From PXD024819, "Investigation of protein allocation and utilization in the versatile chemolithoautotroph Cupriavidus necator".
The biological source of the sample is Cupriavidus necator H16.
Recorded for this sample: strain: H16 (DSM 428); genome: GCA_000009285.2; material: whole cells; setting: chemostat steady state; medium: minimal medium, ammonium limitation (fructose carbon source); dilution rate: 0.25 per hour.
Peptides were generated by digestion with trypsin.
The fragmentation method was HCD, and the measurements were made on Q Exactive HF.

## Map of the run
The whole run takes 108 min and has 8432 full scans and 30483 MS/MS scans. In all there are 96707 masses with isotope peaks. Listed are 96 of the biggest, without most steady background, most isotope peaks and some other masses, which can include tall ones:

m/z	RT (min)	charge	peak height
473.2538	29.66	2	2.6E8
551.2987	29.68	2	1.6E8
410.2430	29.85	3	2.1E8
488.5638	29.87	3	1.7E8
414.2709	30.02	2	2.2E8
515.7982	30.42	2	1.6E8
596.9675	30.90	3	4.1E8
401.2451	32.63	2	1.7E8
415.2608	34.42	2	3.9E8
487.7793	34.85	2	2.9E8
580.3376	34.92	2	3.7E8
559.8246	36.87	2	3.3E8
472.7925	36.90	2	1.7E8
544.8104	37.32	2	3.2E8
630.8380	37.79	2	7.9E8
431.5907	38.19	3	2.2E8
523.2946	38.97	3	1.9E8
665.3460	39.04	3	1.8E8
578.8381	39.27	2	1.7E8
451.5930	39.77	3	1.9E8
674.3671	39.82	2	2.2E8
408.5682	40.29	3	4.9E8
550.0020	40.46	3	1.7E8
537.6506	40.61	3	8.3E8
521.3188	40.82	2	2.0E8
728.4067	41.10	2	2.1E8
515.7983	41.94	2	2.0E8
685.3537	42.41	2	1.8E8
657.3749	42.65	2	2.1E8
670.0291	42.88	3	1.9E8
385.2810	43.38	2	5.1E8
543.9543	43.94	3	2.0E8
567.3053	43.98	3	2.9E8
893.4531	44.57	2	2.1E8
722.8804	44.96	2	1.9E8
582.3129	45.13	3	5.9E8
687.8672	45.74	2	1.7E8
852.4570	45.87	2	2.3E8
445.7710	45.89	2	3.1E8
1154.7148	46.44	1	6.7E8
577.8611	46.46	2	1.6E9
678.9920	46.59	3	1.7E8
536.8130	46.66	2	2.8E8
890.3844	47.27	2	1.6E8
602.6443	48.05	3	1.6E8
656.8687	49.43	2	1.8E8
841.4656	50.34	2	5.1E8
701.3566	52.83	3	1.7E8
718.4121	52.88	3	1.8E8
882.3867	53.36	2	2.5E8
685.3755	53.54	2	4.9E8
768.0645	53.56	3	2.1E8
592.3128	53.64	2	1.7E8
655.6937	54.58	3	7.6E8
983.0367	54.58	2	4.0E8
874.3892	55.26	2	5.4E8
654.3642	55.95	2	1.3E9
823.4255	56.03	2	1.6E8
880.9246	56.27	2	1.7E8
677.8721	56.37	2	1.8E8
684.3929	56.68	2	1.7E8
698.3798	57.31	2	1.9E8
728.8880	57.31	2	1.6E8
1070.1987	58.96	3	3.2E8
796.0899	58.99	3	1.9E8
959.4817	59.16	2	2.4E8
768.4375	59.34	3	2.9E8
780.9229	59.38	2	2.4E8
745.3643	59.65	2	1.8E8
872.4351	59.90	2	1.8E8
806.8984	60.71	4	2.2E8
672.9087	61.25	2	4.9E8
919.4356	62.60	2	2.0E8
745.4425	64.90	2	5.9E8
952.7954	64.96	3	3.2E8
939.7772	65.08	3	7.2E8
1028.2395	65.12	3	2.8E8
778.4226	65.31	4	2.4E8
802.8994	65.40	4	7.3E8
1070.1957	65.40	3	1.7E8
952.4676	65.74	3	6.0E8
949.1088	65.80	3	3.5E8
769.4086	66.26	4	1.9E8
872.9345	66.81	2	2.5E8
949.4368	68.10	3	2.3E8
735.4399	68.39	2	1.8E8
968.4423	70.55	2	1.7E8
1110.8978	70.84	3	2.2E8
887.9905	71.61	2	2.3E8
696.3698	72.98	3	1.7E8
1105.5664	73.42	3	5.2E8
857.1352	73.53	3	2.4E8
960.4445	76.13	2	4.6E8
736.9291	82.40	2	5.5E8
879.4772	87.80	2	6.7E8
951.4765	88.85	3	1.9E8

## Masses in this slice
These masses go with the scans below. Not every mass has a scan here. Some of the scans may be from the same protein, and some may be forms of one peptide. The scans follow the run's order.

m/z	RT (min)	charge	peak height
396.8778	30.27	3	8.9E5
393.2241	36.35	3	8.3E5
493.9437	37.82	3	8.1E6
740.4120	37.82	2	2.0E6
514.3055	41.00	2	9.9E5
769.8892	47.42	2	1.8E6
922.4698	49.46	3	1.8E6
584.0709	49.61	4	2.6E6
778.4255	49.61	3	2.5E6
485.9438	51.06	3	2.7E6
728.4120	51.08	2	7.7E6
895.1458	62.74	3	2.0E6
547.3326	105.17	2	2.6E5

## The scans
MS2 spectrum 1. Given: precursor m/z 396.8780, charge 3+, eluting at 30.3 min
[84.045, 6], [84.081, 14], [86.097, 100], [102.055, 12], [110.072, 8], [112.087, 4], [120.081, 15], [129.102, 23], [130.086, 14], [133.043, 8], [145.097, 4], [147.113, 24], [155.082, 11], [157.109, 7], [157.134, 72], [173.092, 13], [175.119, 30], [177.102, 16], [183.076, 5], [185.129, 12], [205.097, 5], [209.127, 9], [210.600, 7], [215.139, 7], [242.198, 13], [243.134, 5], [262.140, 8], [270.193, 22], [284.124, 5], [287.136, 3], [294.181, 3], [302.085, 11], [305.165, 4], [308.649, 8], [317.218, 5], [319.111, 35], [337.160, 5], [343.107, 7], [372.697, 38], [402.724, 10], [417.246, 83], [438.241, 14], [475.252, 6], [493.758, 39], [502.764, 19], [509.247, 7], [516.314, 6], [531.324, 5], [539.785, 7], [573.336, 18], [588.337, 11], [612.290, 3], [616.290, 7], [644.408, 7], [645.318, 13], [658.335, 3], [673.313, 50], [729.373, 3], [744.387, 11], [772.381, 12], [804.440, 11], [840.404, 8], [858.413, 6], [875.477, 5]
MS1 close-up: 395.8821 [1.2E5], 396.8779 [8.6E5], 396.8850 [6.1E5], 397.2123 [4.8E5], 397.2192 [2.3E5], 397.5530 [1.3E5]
Annotated peaks: none made
Putative peptide: no peptide assigned

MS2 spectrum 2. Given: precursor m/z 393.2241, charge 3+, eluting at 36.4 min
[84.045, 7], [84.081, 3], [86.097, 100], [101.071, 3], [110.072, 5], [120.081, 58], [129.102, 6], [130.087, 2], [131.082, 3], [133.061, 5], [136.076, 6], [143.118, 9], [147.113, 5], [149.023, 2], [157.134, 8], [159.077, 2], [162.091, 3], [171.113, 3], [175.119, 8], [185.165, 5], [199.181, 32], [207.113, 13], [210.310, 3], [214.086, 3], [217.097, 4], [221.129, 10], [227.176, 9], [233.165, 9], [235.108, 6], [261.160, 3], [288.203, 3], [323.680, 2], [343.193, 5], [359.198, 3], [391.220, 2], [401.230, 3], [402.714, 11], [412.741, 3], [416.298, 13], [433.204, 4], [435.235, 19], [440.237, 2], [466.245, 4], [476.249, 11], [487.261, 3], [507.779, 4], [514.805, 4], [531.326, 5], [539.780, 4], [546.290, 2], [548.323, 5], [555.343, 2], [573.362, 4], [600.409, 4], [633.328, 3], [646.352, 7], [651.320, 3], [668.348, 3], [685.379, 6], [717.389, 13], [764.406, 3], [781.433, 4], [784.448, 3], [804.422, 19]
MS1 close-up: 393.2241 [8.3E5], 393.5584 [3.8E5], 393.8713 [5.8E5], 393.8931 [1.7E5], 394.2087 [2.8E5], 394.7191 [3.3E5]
Annotated peaks: 84.081 = imm. K-NH3, 86.097 = imm. L/I, 120.081 = imm. F, 129.102 = y1-H2O, 130.087 = y1-NH3, 131.082 = int(SA-CO), 147.113 = y1, 159.077 = int(SA), 199.181 = a2, 207.113 = int(FS-CO), 217.097 = int(FS-H2O), 227.176 = b2, 233.165 = int(LF-CO), 235.108 = int(FS), 261.160 = int(LF), 323.680 = y5^2+, 359.198 = y6^2+, 402.714 = y7^2+, 416.298 = y3, 476.249 = y8^2+, 531.326 = y4, 646.352 = y5, 717.389 = y6, 804.422 = y7
Putative peptide: LLFSADDIRK
Assignment confidence: 99%
Source protein: Probable ATP-binding protein YbiT (H16_A1921, Q0KAE9)
Apparently also in the isolation window: TFM[+15.9949]VHIPYR (3+, m/z 393.87): 175.119 = y1, 435.235 = y3, 548.323 = y4, 685.379 = y5, 784.448 = y6

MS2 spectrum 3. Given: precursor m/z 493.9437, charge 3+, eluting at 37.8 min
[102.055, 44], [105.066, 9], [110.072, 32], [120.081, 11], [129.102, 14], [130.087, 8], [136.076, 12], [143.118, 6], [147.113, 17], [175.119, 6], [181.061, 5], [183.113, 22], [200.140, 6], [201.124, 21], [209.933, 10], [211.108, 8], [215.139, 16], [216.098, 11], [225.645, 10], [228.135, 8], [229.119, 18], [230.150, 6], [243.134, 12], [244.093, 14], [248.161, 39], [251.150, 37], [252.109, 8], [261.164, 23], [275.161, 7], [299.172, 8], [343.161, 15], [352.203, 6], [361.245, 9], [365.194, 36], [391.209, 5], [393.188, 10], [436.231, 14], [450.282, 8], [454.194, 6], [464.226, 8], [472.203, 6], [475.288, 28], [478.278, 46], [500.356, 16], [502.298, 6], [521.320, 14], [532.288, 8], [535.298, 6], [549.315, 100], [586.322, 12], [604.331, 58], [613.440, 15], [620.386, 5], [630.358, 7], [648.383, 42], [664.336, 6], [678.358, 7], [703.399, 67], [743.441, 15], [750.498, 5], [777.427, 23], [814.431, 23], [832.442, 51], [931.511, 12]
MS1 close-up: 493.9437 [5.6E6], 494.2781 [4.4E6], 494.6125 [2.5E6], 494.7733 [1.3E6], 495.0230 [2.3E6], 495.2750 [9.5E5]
Annotated peaks: 102.055 = imm. E, 110.072 = imm. H, 129.102 = y1-H2O, 130.087 = y1-NH3, 147.113 = y1, 200.140 = int(NL-CO), 201.124 = int(VE-CO), 211.108 = int(VE-H2O), 215.139 = int(IT), 216.098 = int(EN-CO), 228.135 = int(NL), 229.119 = int(VE), 230.150 = y2-H2O, 244.093 = int(EN), 248.161 = y2, 251.150 = b2, 252.109 = int(HN), 275.161 = b5^2+, 299.172 = int(NLA), 343.161 = int(VEN), 352.203 = y6^2+, 361.245 = y3, 365.194 = b3, 436.231 = int(HNLA), 450.282 = a4, 472.203 = int(EVEN), 475.288 = y4, 478.278 = b4, 521.320 = a5, 532.288 = b5-NH3, 549.315 = b5, 586.322 = y5-H2O, 604.331 = y5, 620.386 = a6, 648.383 = b6, 703.399 = y6, 777.427 = b7, 814.431 = y7-H2O, 832.442 = y7, 931.511 = y8
Putative peptide: LHNLAVEVENITK
Assignment confidence: 99%
Source protein: Probable ATP-binding protein YbiT (H16_A1921, Q0KAE9)

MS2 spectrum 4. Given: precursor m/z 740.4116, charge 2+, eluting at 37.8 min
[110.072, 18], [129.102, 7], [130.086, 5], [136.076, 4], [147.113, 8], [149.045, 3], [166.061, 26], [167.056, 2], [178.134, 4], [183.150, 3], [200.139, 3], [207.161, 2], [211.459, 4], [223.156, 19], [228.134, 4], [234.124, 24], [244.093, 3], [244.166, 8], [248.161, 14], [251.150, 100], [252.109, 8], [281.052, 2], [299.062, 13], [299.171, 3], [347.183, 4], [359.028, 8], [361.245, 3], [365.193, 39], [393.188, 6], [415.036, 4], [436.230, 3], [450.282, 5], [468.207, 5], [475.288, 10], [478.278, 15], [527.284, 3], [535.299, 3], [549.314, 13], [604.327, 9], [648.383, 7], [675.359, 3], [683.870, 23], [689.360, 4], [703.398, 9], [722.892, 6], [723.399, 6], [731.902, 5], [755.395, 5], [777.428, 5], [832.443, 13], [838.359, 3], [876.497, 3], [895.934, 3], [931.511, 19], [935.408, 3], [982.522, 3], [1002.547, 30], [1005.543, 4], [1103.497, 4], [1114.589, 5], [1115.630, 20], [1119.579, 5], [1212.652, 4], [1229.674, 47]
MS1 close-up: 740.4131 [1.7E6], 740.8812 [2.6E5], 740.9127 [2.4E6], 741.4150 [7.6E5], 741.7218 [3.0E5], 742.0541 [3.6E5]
The same neutral mass as scan 3, at another charge and at about the same time. Recurring here: that scan's y1, y2, y3, y4, y5, y6, y7 and y8.
Annotated peaks: 110.072 = imm. H, 129.102 = y1-H2O, 130.086 = y1-NH3, 147.113 = y1, 200.139 = int(NL-CO), 223.156 = a2, 228.134 = int(NL), 244.093 = int(EN), 248.161 = y2, 251.150 = b2, 252.109 = int(HN), 299.171 = int(NLA), 347.183 = b3-H2O, 361.245 = y3, 365.193 = b3, 436.230 = int(HNLA), 450.282 = a4, 475.288 = y4, 478.278 = b4, 549.314 = b5, 604.327 = y5, 648.383 = b6, 675.359 = y12-NH3^2+, 683.870 = y12^2+, 703.398 = y6, 731.902 = prec-NH3^2+, 777.428 = b7, 832.443 = y7, 876.497 = b8, 931.511 = y8, 1002.547 = y9, 1005.543 = b9, 1115.630 = y10, 1119.579 = b10, 1212.652 = y11-NH3, 1229.674 = y11
Putative peptide: LHNLAVEVENITK
Assignment confidence: 99%
Source protein: Probable ATP-binding protein YbiT (H16_A1921, Q0KAE9)

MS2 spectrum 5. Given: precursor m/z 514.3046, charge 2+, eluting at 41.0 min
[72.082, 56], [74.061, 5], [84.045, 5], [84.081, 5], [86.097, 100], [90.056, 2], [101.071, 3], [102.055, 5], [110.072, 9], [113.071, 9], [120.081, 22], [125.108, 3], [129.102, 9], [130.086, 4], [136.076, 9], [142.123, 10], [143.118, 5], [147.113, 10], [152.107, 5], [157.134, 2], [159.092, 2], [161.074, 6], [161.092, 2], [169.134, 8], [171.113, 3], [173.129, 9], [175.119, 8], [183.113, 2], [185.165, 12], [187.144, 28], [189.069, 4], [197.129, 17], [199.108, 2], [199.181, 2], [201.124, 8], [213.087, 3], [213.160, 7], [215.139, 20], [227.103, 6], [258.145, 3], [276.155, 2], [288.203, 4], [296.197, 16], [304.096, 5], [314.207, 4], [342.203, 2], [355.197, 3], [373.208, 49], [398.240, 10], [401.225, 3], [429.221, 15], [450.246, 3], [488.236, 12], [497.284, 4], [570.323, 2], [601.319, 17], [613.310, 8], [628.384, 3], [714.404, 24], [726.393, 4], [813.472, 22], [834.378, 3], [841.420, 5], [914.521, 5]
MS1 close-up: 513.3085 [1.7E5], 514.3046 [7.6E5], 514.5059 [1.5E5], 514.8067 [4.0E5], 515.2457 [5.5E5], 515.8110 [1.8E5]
Annotated peaks: 72.082 = imm. V, 74.061 = imm. T, 84.045 = imm. E-H2O, 84.081 = imm. K-NH3, 86.097 = imm. L/I, 102.055 = imm. E, 129.102 = y1-H2O, 130.086 = y1-NH3, 147.113 = y1, 173.129 = int(TV-CO), 183.113 = int(TV-H2O), 185.165 = int(VL-CO), 187.144 = a2, 197.129 = b2-H2O, 199.108 = int(PE-CO), 201.124 = int(TV), 213.087 = int(DP), 213.160 = int(VL), 215.139 = b2, 227.103 = int(PE), 258.145 = y2-H2O, 276.155 = y2, 296.197 = b3-H2O, 314.207 = b3, 342.203 = int(LID), 355.197 = y3-H2O, 373.208 = y3, 488.236 = y4, 601.319 = y5, 714.404 = y6, 813.472 = y7, 914.521 = y8
Putative peptide: LTVLIDPEK
Assignment confidence: 99%
Source protein: Ribbon-helix-helix protein RHH domain-containing protein (H16_A2202, Q0K9M2)

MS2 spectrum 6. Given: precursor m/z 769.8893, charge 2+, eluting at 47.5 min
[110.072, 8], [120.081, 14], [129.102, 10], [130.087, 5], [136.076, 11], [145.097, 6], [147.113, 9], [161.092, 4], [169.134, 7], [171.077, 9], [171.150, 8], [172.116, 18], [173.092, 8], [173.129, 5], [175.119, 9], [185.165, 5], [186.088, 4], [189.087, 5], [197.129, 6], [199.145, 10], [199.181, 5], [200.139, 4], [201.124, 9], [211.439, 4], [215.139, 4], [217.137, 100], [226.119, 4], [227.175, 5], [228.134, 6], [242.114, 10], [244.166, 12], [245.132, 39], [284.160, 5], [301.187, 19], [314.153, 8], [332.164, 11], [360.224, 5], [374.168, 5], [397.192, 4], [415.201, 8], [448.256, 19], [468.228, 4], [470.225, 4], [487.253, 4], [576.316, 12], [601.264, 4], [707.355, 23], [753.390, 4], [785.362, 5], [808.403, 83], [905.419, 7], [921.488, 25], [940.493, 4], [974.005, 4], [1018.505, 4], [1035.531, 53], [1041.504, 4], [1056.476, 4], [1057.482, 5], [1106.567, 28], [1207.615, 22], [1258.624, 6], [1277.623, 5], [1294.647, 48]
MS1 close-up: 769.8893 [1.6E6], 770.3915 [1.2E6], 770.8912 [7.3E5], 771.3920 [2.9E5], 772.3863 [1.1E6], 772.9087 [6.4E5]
Annotated peaks: 120.081 = imm. F, 129.102 = y1-H2O, 130.087 = y1-NH3, 145.097 = int(TA-CO), 147.113 = y1, 161.092 = int(ST-CO), 171.077 = int(ST-H2O), 173.092 = int(TA), 173.129 = int(LS-CO), 186.088 = int(AN), 189.087 = int(ST), 197.129 = int(IT-H2O), 200.139 = int(NI-CO), 201.124 = int(LS), 215.139 = int(IT), 217.137 = a2, 228.134 = int(NI), 244.166 = y2, 245.132 = b2, 284.160 = y3-NH3, 301.187 = y3, 314.153 = b3-H2O, 332.164 = b3, 374.168 = int(STAN), 415.201 = b4-H2O, 448.256 = y4, 576.316 = y5, 601.264 = b6-NH3, 707.355 = y6, 808.403 = y7, 921.488 = y8, 1018.505 = y9-NH3, 1035.531 = y9, 1106.567 = y10, 1207.615 = y11, 1294.647 = y12
Putative peptide: MLSTANITMQFGPK
Assignment confidence: 99%
Source protein: Probable ATP-binding protein YbiT (H16_A1921, Q0KAE9)

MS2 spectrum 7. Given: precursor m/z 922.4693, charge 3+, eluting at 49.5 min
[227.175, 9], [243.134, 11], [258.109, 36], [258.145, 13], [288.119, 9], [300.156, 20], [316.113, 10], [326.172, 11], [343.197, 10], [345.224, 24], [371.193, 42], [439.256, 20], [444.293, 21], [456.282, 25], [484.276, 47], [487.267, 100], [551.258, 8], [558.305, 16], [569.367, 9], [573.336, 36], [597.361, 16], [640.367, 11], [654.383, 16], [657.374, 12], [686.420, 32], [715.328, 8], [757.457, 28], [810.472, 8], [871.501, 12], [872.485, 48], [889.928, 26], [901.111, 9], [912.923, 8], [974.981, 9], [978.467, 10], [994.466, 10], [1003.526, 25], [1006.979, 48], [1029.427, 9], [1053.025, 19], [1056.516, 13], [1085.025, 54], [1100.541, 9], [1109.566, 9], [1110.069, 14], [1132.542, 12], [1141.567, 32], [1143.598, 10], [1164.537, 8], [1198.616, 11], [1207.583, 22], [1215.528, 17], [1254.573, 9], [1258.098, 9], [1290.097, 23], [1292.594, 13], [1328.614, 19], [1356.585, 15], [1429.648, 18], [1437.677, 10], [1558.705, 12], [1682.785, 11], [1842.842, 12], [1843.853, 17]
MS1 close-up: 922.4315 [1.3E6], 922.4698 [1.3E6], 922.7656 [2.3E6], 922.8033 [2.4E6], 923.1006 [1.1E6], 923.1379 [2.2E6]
Annotated peaks: 227.175 = int(LL), 243.134 = int(EL), 258.109 = b3, 300.156 = int(GEL), 343.197 = a4, 371.193 = b4, 456.282 = a5, 484.276 = b5, 487.267 = y4, 551.258 = int(PTSQH), 558.305 = y5, 569.367 = a6, 597.361 = b6, 654.383 = b7, 657.374 = y6, 715.328 = y13^2+, 810.472 = b9, 912.923 = y17-H2O^2+, 974.981 = y19-CH4SO^2+, 978.467 = y18^2+, 1006.979 = y19^2+, 1053.025 = y21-CH4SO^2+, 1056.516 = y20^2+, 1085.025 = y21^2+, 1100.541 = y11-CH4SO, 1109.566 = y22-CH4SO^2+, 1110.069 = y22-CH4SO^2+ M+1, 1141.567 = y22^2+, 1164.537 = y11, 1292.594 = y12, 1429.648 = y13, 1842.842 = y17, 1843.853 = y17 M+1
Putative peptide: AGELLLGVGIPTSQHQGTM[+15.9949]SDVAPGWK
Assignment confidence: 99%
Source protein: Probable ATP-binding protein YbiT (H16_A1921, Q0KAE9)

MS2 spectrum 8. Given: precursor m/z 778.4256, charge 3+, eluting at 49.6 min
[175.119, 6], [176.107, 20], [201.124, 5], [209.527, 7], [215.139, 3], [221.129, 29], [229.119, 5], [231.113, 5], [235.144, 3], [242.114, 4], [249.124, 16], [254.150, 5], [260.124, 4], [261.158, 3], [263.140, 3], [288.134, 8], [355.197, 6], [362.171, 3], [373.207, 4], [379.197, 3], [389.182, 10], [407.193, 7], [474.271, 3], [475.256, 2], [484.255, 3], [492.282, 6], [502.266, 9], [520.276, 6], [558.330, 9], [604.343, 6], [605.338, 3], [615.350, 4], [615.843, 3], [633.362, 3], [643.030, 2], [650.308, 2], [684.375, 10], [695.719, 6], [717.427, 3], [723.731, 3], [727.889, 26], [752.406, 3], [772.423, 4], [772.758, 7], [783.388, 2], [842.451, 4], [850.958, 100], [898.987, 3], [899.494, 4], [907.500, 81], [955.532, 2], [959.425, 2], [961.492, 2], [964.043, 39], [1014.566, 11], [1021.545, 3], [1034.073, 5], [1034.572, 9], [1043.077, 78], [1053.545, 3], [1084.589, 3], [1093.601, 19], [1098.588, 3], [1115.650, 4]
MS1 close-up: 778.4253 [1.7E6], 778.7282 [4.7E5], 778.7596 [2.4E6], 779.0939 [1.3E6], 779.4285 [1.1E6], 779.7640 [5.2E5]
Annotated peaks: 175.119 = y1, 201.124 = int(IS), 215.139 = int(TL), 221.129 = a2, 231.113 = b2-H2O, 242.114 = int(TGT-H2O), 249.124 = b2, 260.124 = int(TGT), 261.158 = int(IF), 288.134 = b3-H2O, 373.207 = int(TGTL), 379.197 = a4, 389.182 = b4-H2O, 407.193 = b4, 492.282 = a5, 502.266 = b5-H2O, 520.276 = b5, 558.330 = y10^2+, 604.343 = y6, 615.350 = b6-H2O, 615.843 = y11^2+, 633.362 = b6, 684.375 = y12^2+, 695.719 = y19^3+, 717.427 = y7, 727.889 = y13^2+, 772.423 = prec-H2O^3+, 772.758 = prec-NH3^3+, 842.451 = y15-NH3^2+, 850.958 = y15^2+, 898.987 = y16-NH3^2+, 899.494 = y16-NH3^2+ M+1, 907.500 = y16^2+, 955.532 = y17-NH3^2+, 964.043 = y17^2+, 1014.566 = y18^2+, 1034.073 = y19-H2O^2+, 1034.572 = y19-NH3^2+, 1043.077 = y19^2+, 1084.589 = y20-H2O^2+, 1093.601 = y20^2+, 1115.650 = y10
Putative peptide: FTGTLIFVSHDRELISGLATR
Assignment confidence: 99%
Source protein: Probable ATP-binding protein YbiT (H16_A1921, Q0KAE9)

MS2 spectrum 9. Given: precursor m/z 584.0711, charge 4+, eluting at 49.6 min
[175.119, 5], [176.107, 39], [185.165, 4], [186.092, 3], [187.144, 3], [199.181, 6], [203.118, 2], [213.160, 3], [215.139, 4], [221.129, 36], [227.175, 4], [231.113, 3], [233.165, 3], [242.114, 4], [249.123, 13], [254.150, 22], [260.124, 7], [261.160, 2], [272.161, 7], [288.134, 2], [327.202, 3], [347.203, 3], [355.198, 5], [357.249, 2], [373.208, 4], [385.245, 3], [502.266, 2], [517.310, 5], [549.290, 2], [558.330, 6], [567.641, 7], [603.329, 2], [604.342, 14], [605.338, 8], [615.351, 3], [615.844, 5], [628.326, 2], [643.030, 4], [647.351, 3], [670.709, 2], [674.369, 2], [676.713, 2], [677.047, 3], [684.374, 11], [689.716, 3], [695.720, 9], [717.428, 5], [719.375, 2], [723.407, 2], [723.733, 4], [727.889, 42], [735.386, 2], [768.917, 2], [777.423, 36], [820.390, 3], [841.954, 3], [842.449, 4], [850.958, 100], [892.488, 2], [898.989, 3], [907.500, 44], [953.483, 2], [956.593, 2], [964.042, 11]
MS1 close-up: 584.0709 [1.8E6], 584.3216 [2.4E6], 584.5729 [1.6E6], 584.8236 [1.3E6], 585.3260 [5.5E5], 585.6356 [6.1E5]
The same neutral mass as scan 8, at another charge and at about the same time. Recurring here: scan 8's y10^2+, y11^2+, y12^2+, y13^2+, y15^2+, y16^2+, y17^2+ and y19^3+.
Annotated peaks: 175.119 = y1, 187.144 = int(TL-CO), 199.181 = int(LI-CO), 215.139 = int(TL), 221.129 = a2, 227.175 = int(LI), 231.113 = b2-H2O, 233.165 = int(IF-CO), 242.114 = int(TGT-H2O), 249.123 = b2, 254.150 = int(GTL-H2O), 260.124 = int(TGT), 261.160 = int(IF), 272.161 = int(GTL), 288.134 = b3-H2O, 347.203 = y3, 373.208 = int(TGTL), 385.245 = int(GTLI), 502.266 = b5-H2O, 517.310 = y5, 558.330 = y10^2+, 567.641 = y15^3+, 604.342 = y6, 605.338 = y16^3+, 615.351 = b6-H2O, 615.844 = y11^2+, 643.030 = y17^3+, 676.713 = y18^3+, 677.047 = y18^3+ M+1, 684.374 = y12^2+, 695.720 = y19^3+, 717.428 = y7, 719.375 = y13-NH3^2+, 727.889 = y13^2+, 768.917 = y14-NH3^2+, 777.423 = y14^2+, 841.954 = y15-H2O^2+, 842.449 = y15-NH3^2+, 850.958 = y15^2+, 898.989 = y16-NH3^2+, 907.500 = y16^2+, 964.042 = y17^2+
Putative peptide: FTGTLIFVSHDRELISGLATR
Assignment confidence: 99%
Source protein: Probable ATP-binding protein YbiT (H16_A1921, Q0KAE9)

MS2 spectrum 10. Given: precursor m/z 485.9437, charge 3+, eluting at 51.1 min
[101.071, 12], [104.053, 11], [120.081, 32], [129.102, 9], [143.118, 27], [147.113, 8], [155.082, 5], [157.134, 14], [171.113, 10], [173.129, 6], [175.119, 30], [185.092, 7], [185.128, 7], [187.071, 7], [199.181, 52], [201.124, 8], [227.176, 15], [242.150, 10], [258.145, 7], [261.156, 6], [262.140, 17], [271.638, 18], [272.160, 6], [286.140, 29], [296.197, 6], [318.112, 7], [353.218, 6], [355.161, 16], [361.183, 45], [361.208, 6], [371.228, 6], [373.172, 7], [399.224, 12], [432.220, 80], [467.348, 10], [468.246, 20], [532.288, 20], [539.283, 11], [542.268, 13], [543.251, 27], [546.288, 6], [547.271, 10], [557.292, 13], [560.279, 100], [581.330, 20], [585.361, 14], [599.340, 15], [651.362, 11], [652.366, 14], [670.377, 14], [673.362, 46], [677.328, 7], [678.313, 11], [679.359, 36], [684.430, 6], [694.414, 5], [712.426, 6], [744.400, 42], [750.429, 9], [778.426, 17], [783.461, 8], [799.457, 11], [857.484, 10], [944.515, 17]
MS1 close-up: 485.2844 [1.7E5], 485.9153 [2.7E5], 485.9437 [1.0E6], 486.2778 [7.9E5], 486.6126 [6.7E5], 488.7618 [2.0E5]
Annotated peaks: 101.071 = imm. Q, 143.118 = int(GL-CO), 157.134 = int(LA-CO), 171.113 = int(GL), 173.129 = int(LS-CO), 175.119 = y1, 185.128 = int(LA), 187.071 = int(GE), 199.181 = a2, 201.124 = int(LS), 227.176 = b2, 242.150 = int(IQ), 258.145 = int(GLS), 271.638 = y5-H2O^2+, 272.160 = int(SLA), 286.140 = int(IDG), 361.183 = y3, 371.228 = a4, 373.172 = int(DGLS), 399.224 = b4, 432.220 = y4, 542.268 = y5-H2O, 543.251 = y5-NH3, 560.279 = y5, 581.330 = b6-H2O, 599.340 = b6, 673.362 = y6, 684.430 = a7, 694.414 = b7-H2O, 712.426 = b7, 744.400 = y7, 783.461 = b8, 857.484 = y8, 944.515 = y9
Putative peptide: IIDGLSLAIQAGER
Assignment confidence: 99%
Source protein: Probable ATP-binding protein YbiT (H16_A1921, Q0KAE9)

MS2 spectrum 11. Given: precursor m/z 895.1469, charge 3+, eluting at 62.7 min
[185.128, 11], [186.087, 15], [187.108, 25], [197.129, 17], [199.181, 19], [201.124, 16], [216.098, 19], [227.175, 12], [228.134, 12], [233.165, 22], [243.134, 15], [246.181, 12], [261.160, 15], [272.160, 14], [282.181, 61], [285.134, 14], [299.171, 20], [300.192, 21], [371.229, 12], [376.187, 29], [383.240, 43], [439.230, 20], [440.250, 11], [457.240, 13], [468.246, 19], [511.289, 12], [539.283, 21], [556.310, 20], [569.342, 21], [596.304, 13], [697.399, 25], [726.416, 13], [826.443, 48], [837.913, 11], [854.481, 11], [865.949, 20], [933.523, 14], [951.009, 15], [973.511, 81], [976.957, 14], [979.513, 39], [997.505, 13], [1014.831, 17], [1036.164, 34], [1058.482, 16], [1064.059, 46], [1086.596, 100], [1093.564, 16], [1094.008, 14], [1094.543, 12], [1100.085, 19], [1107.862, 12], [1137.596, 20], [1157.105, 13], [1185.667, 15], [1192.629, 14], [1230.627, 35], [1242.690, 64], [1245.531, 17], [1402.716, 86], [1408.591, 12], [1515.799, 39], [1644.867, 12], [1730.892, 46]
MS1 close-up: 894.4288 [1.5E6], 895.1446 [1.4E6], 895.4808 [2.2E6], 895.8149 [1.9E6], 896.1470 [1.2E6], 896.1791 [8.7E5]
Annotated peaks: 185.128 = int(LA), 186.087 = int(AN), 187.108 = b2, 201.124 = int(SL), 216.098 = int(SQ), 228.134 = int(GLG), 233.165 = int(LF-CO), 246.181 = y2, 261.160 = int(LF), 272.160 = int(SLA), 282.181 = b3-H2O, 299.171 = int(LAN), 300.192 = b3, 371.229 = b4, 383.240 = y3, 468.246 = b5-NH3, 539.283 = b6-NH3, 556.310 = b6, 569.342 = y5, 596.304 = b7-NH3, 697.399 = y6, 726.416 = b8, 826.443 = y7, 854.481 = b10, 865.949 = y15^2+, 951.009 = y17^2+, 973.511 = y8, 979.513 = y18^2+, 1086.596 = y9, 1100.085 = y21^2+, 1157.105 = y22^2+, 1185.667 = y10, 1192.629 = y23^2+, 1242.690 = y11, 1402.716 = y12, 1515.799 = y13, 1730.892 = y15
Putative peptide: VSLANAGLGAVSQLC[+57.0215]GVLFEQSVHVK
Assignment confidence: 99%
Source protein: Probable extra-cytoplasmic solute receptor (H16_B0775, Q0K357)

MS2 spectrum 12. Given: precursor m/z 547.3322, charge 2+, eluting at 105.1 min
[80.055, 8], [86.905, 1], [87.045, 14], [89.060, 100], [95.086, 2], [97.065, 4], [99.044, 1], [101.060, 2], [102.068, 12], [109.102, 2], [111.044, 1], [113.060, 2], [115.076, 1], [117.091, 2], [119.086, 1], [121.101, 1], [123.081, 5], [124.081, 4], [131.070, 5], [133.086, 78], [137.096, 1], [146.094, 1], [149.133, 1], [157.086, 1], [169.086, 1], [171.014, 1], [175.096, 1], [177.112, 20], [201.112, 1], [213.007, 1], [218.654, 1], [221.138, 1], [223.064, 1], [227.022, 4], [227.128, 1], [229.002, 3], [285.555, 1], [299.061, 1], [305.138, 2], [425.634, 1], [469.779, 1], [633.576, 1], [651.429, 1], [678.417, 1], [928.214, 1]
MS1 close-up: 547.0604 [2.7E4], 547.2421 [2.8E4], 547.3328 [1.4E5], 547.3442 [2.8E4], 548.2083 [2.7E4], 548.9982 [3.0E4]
Annotated peaks: none made
Putative peptide: unknown

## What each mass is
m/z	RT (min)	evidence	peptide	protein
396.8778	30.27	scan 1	not assigned	-
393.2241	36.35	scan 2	LLFSADDIRK	Probable ATP-binding protein YbiT (Q0KAE9)
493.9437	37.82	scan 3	LHNLAVEVENITK	Probable ATP-binding protein YbiT (Q0KAE9)
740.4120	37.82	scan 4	LHNLAVEVENITK	Probable ATP-binding protein YbiT (Q0KAE9)
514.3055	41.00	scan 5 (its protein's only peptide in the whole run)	LTVLIDPEK	Ribbon-helix-helix protein RHH domain-containing protein (Q0K9M2) (rests on one peptide)
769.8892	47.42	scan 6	MLSTANITMQFGPK	Probable ATP-binding protein YbiT (Q0KAE9)
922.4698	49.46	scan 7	AGELLLGVGIPTSQHQGTM[+15.9949]SDVAPGWK	Probable ATP-binding protein YbiT (Q0KAE9)
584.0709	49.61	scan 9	FTGTLIFVSHDRELISGLATR	Probable ATP-binding protein YbiT (Q0KAE9)
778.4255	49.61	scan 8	FTGTLIFVSHDRELISGLATR	Probable ATP-binding protein YbiT (Q0KAE9)
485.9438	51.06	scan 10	IIDGLSLAIQAGER	Probable ATP-binding protein YbiT (Q0KAE9)
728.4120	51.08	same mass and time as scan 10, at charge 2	IIDGLSLAIQAGER	Probable ATP-binding protein YbiT (Q0KAE9)
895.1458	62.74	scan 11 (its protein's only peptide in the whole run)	VSLANAGLGAVSQLC[+57.0215]GVLFEQSVHVK	Probable extra-cytoplasmic solute receptor (Q0K357) (rests on one peptide)
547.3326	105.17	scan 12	not assigned	-

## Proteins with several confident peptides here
- Scans 2, 3, 4, 6, 7, 8, 9 and 10: 6 peptides of Probable ATP-binding protein YbiT (H16_A1921, Q0KAE9). These scans cover residues 1-14, 135-161, 315-327, 333-346, 433-442 and 492-512 of its 540 residues.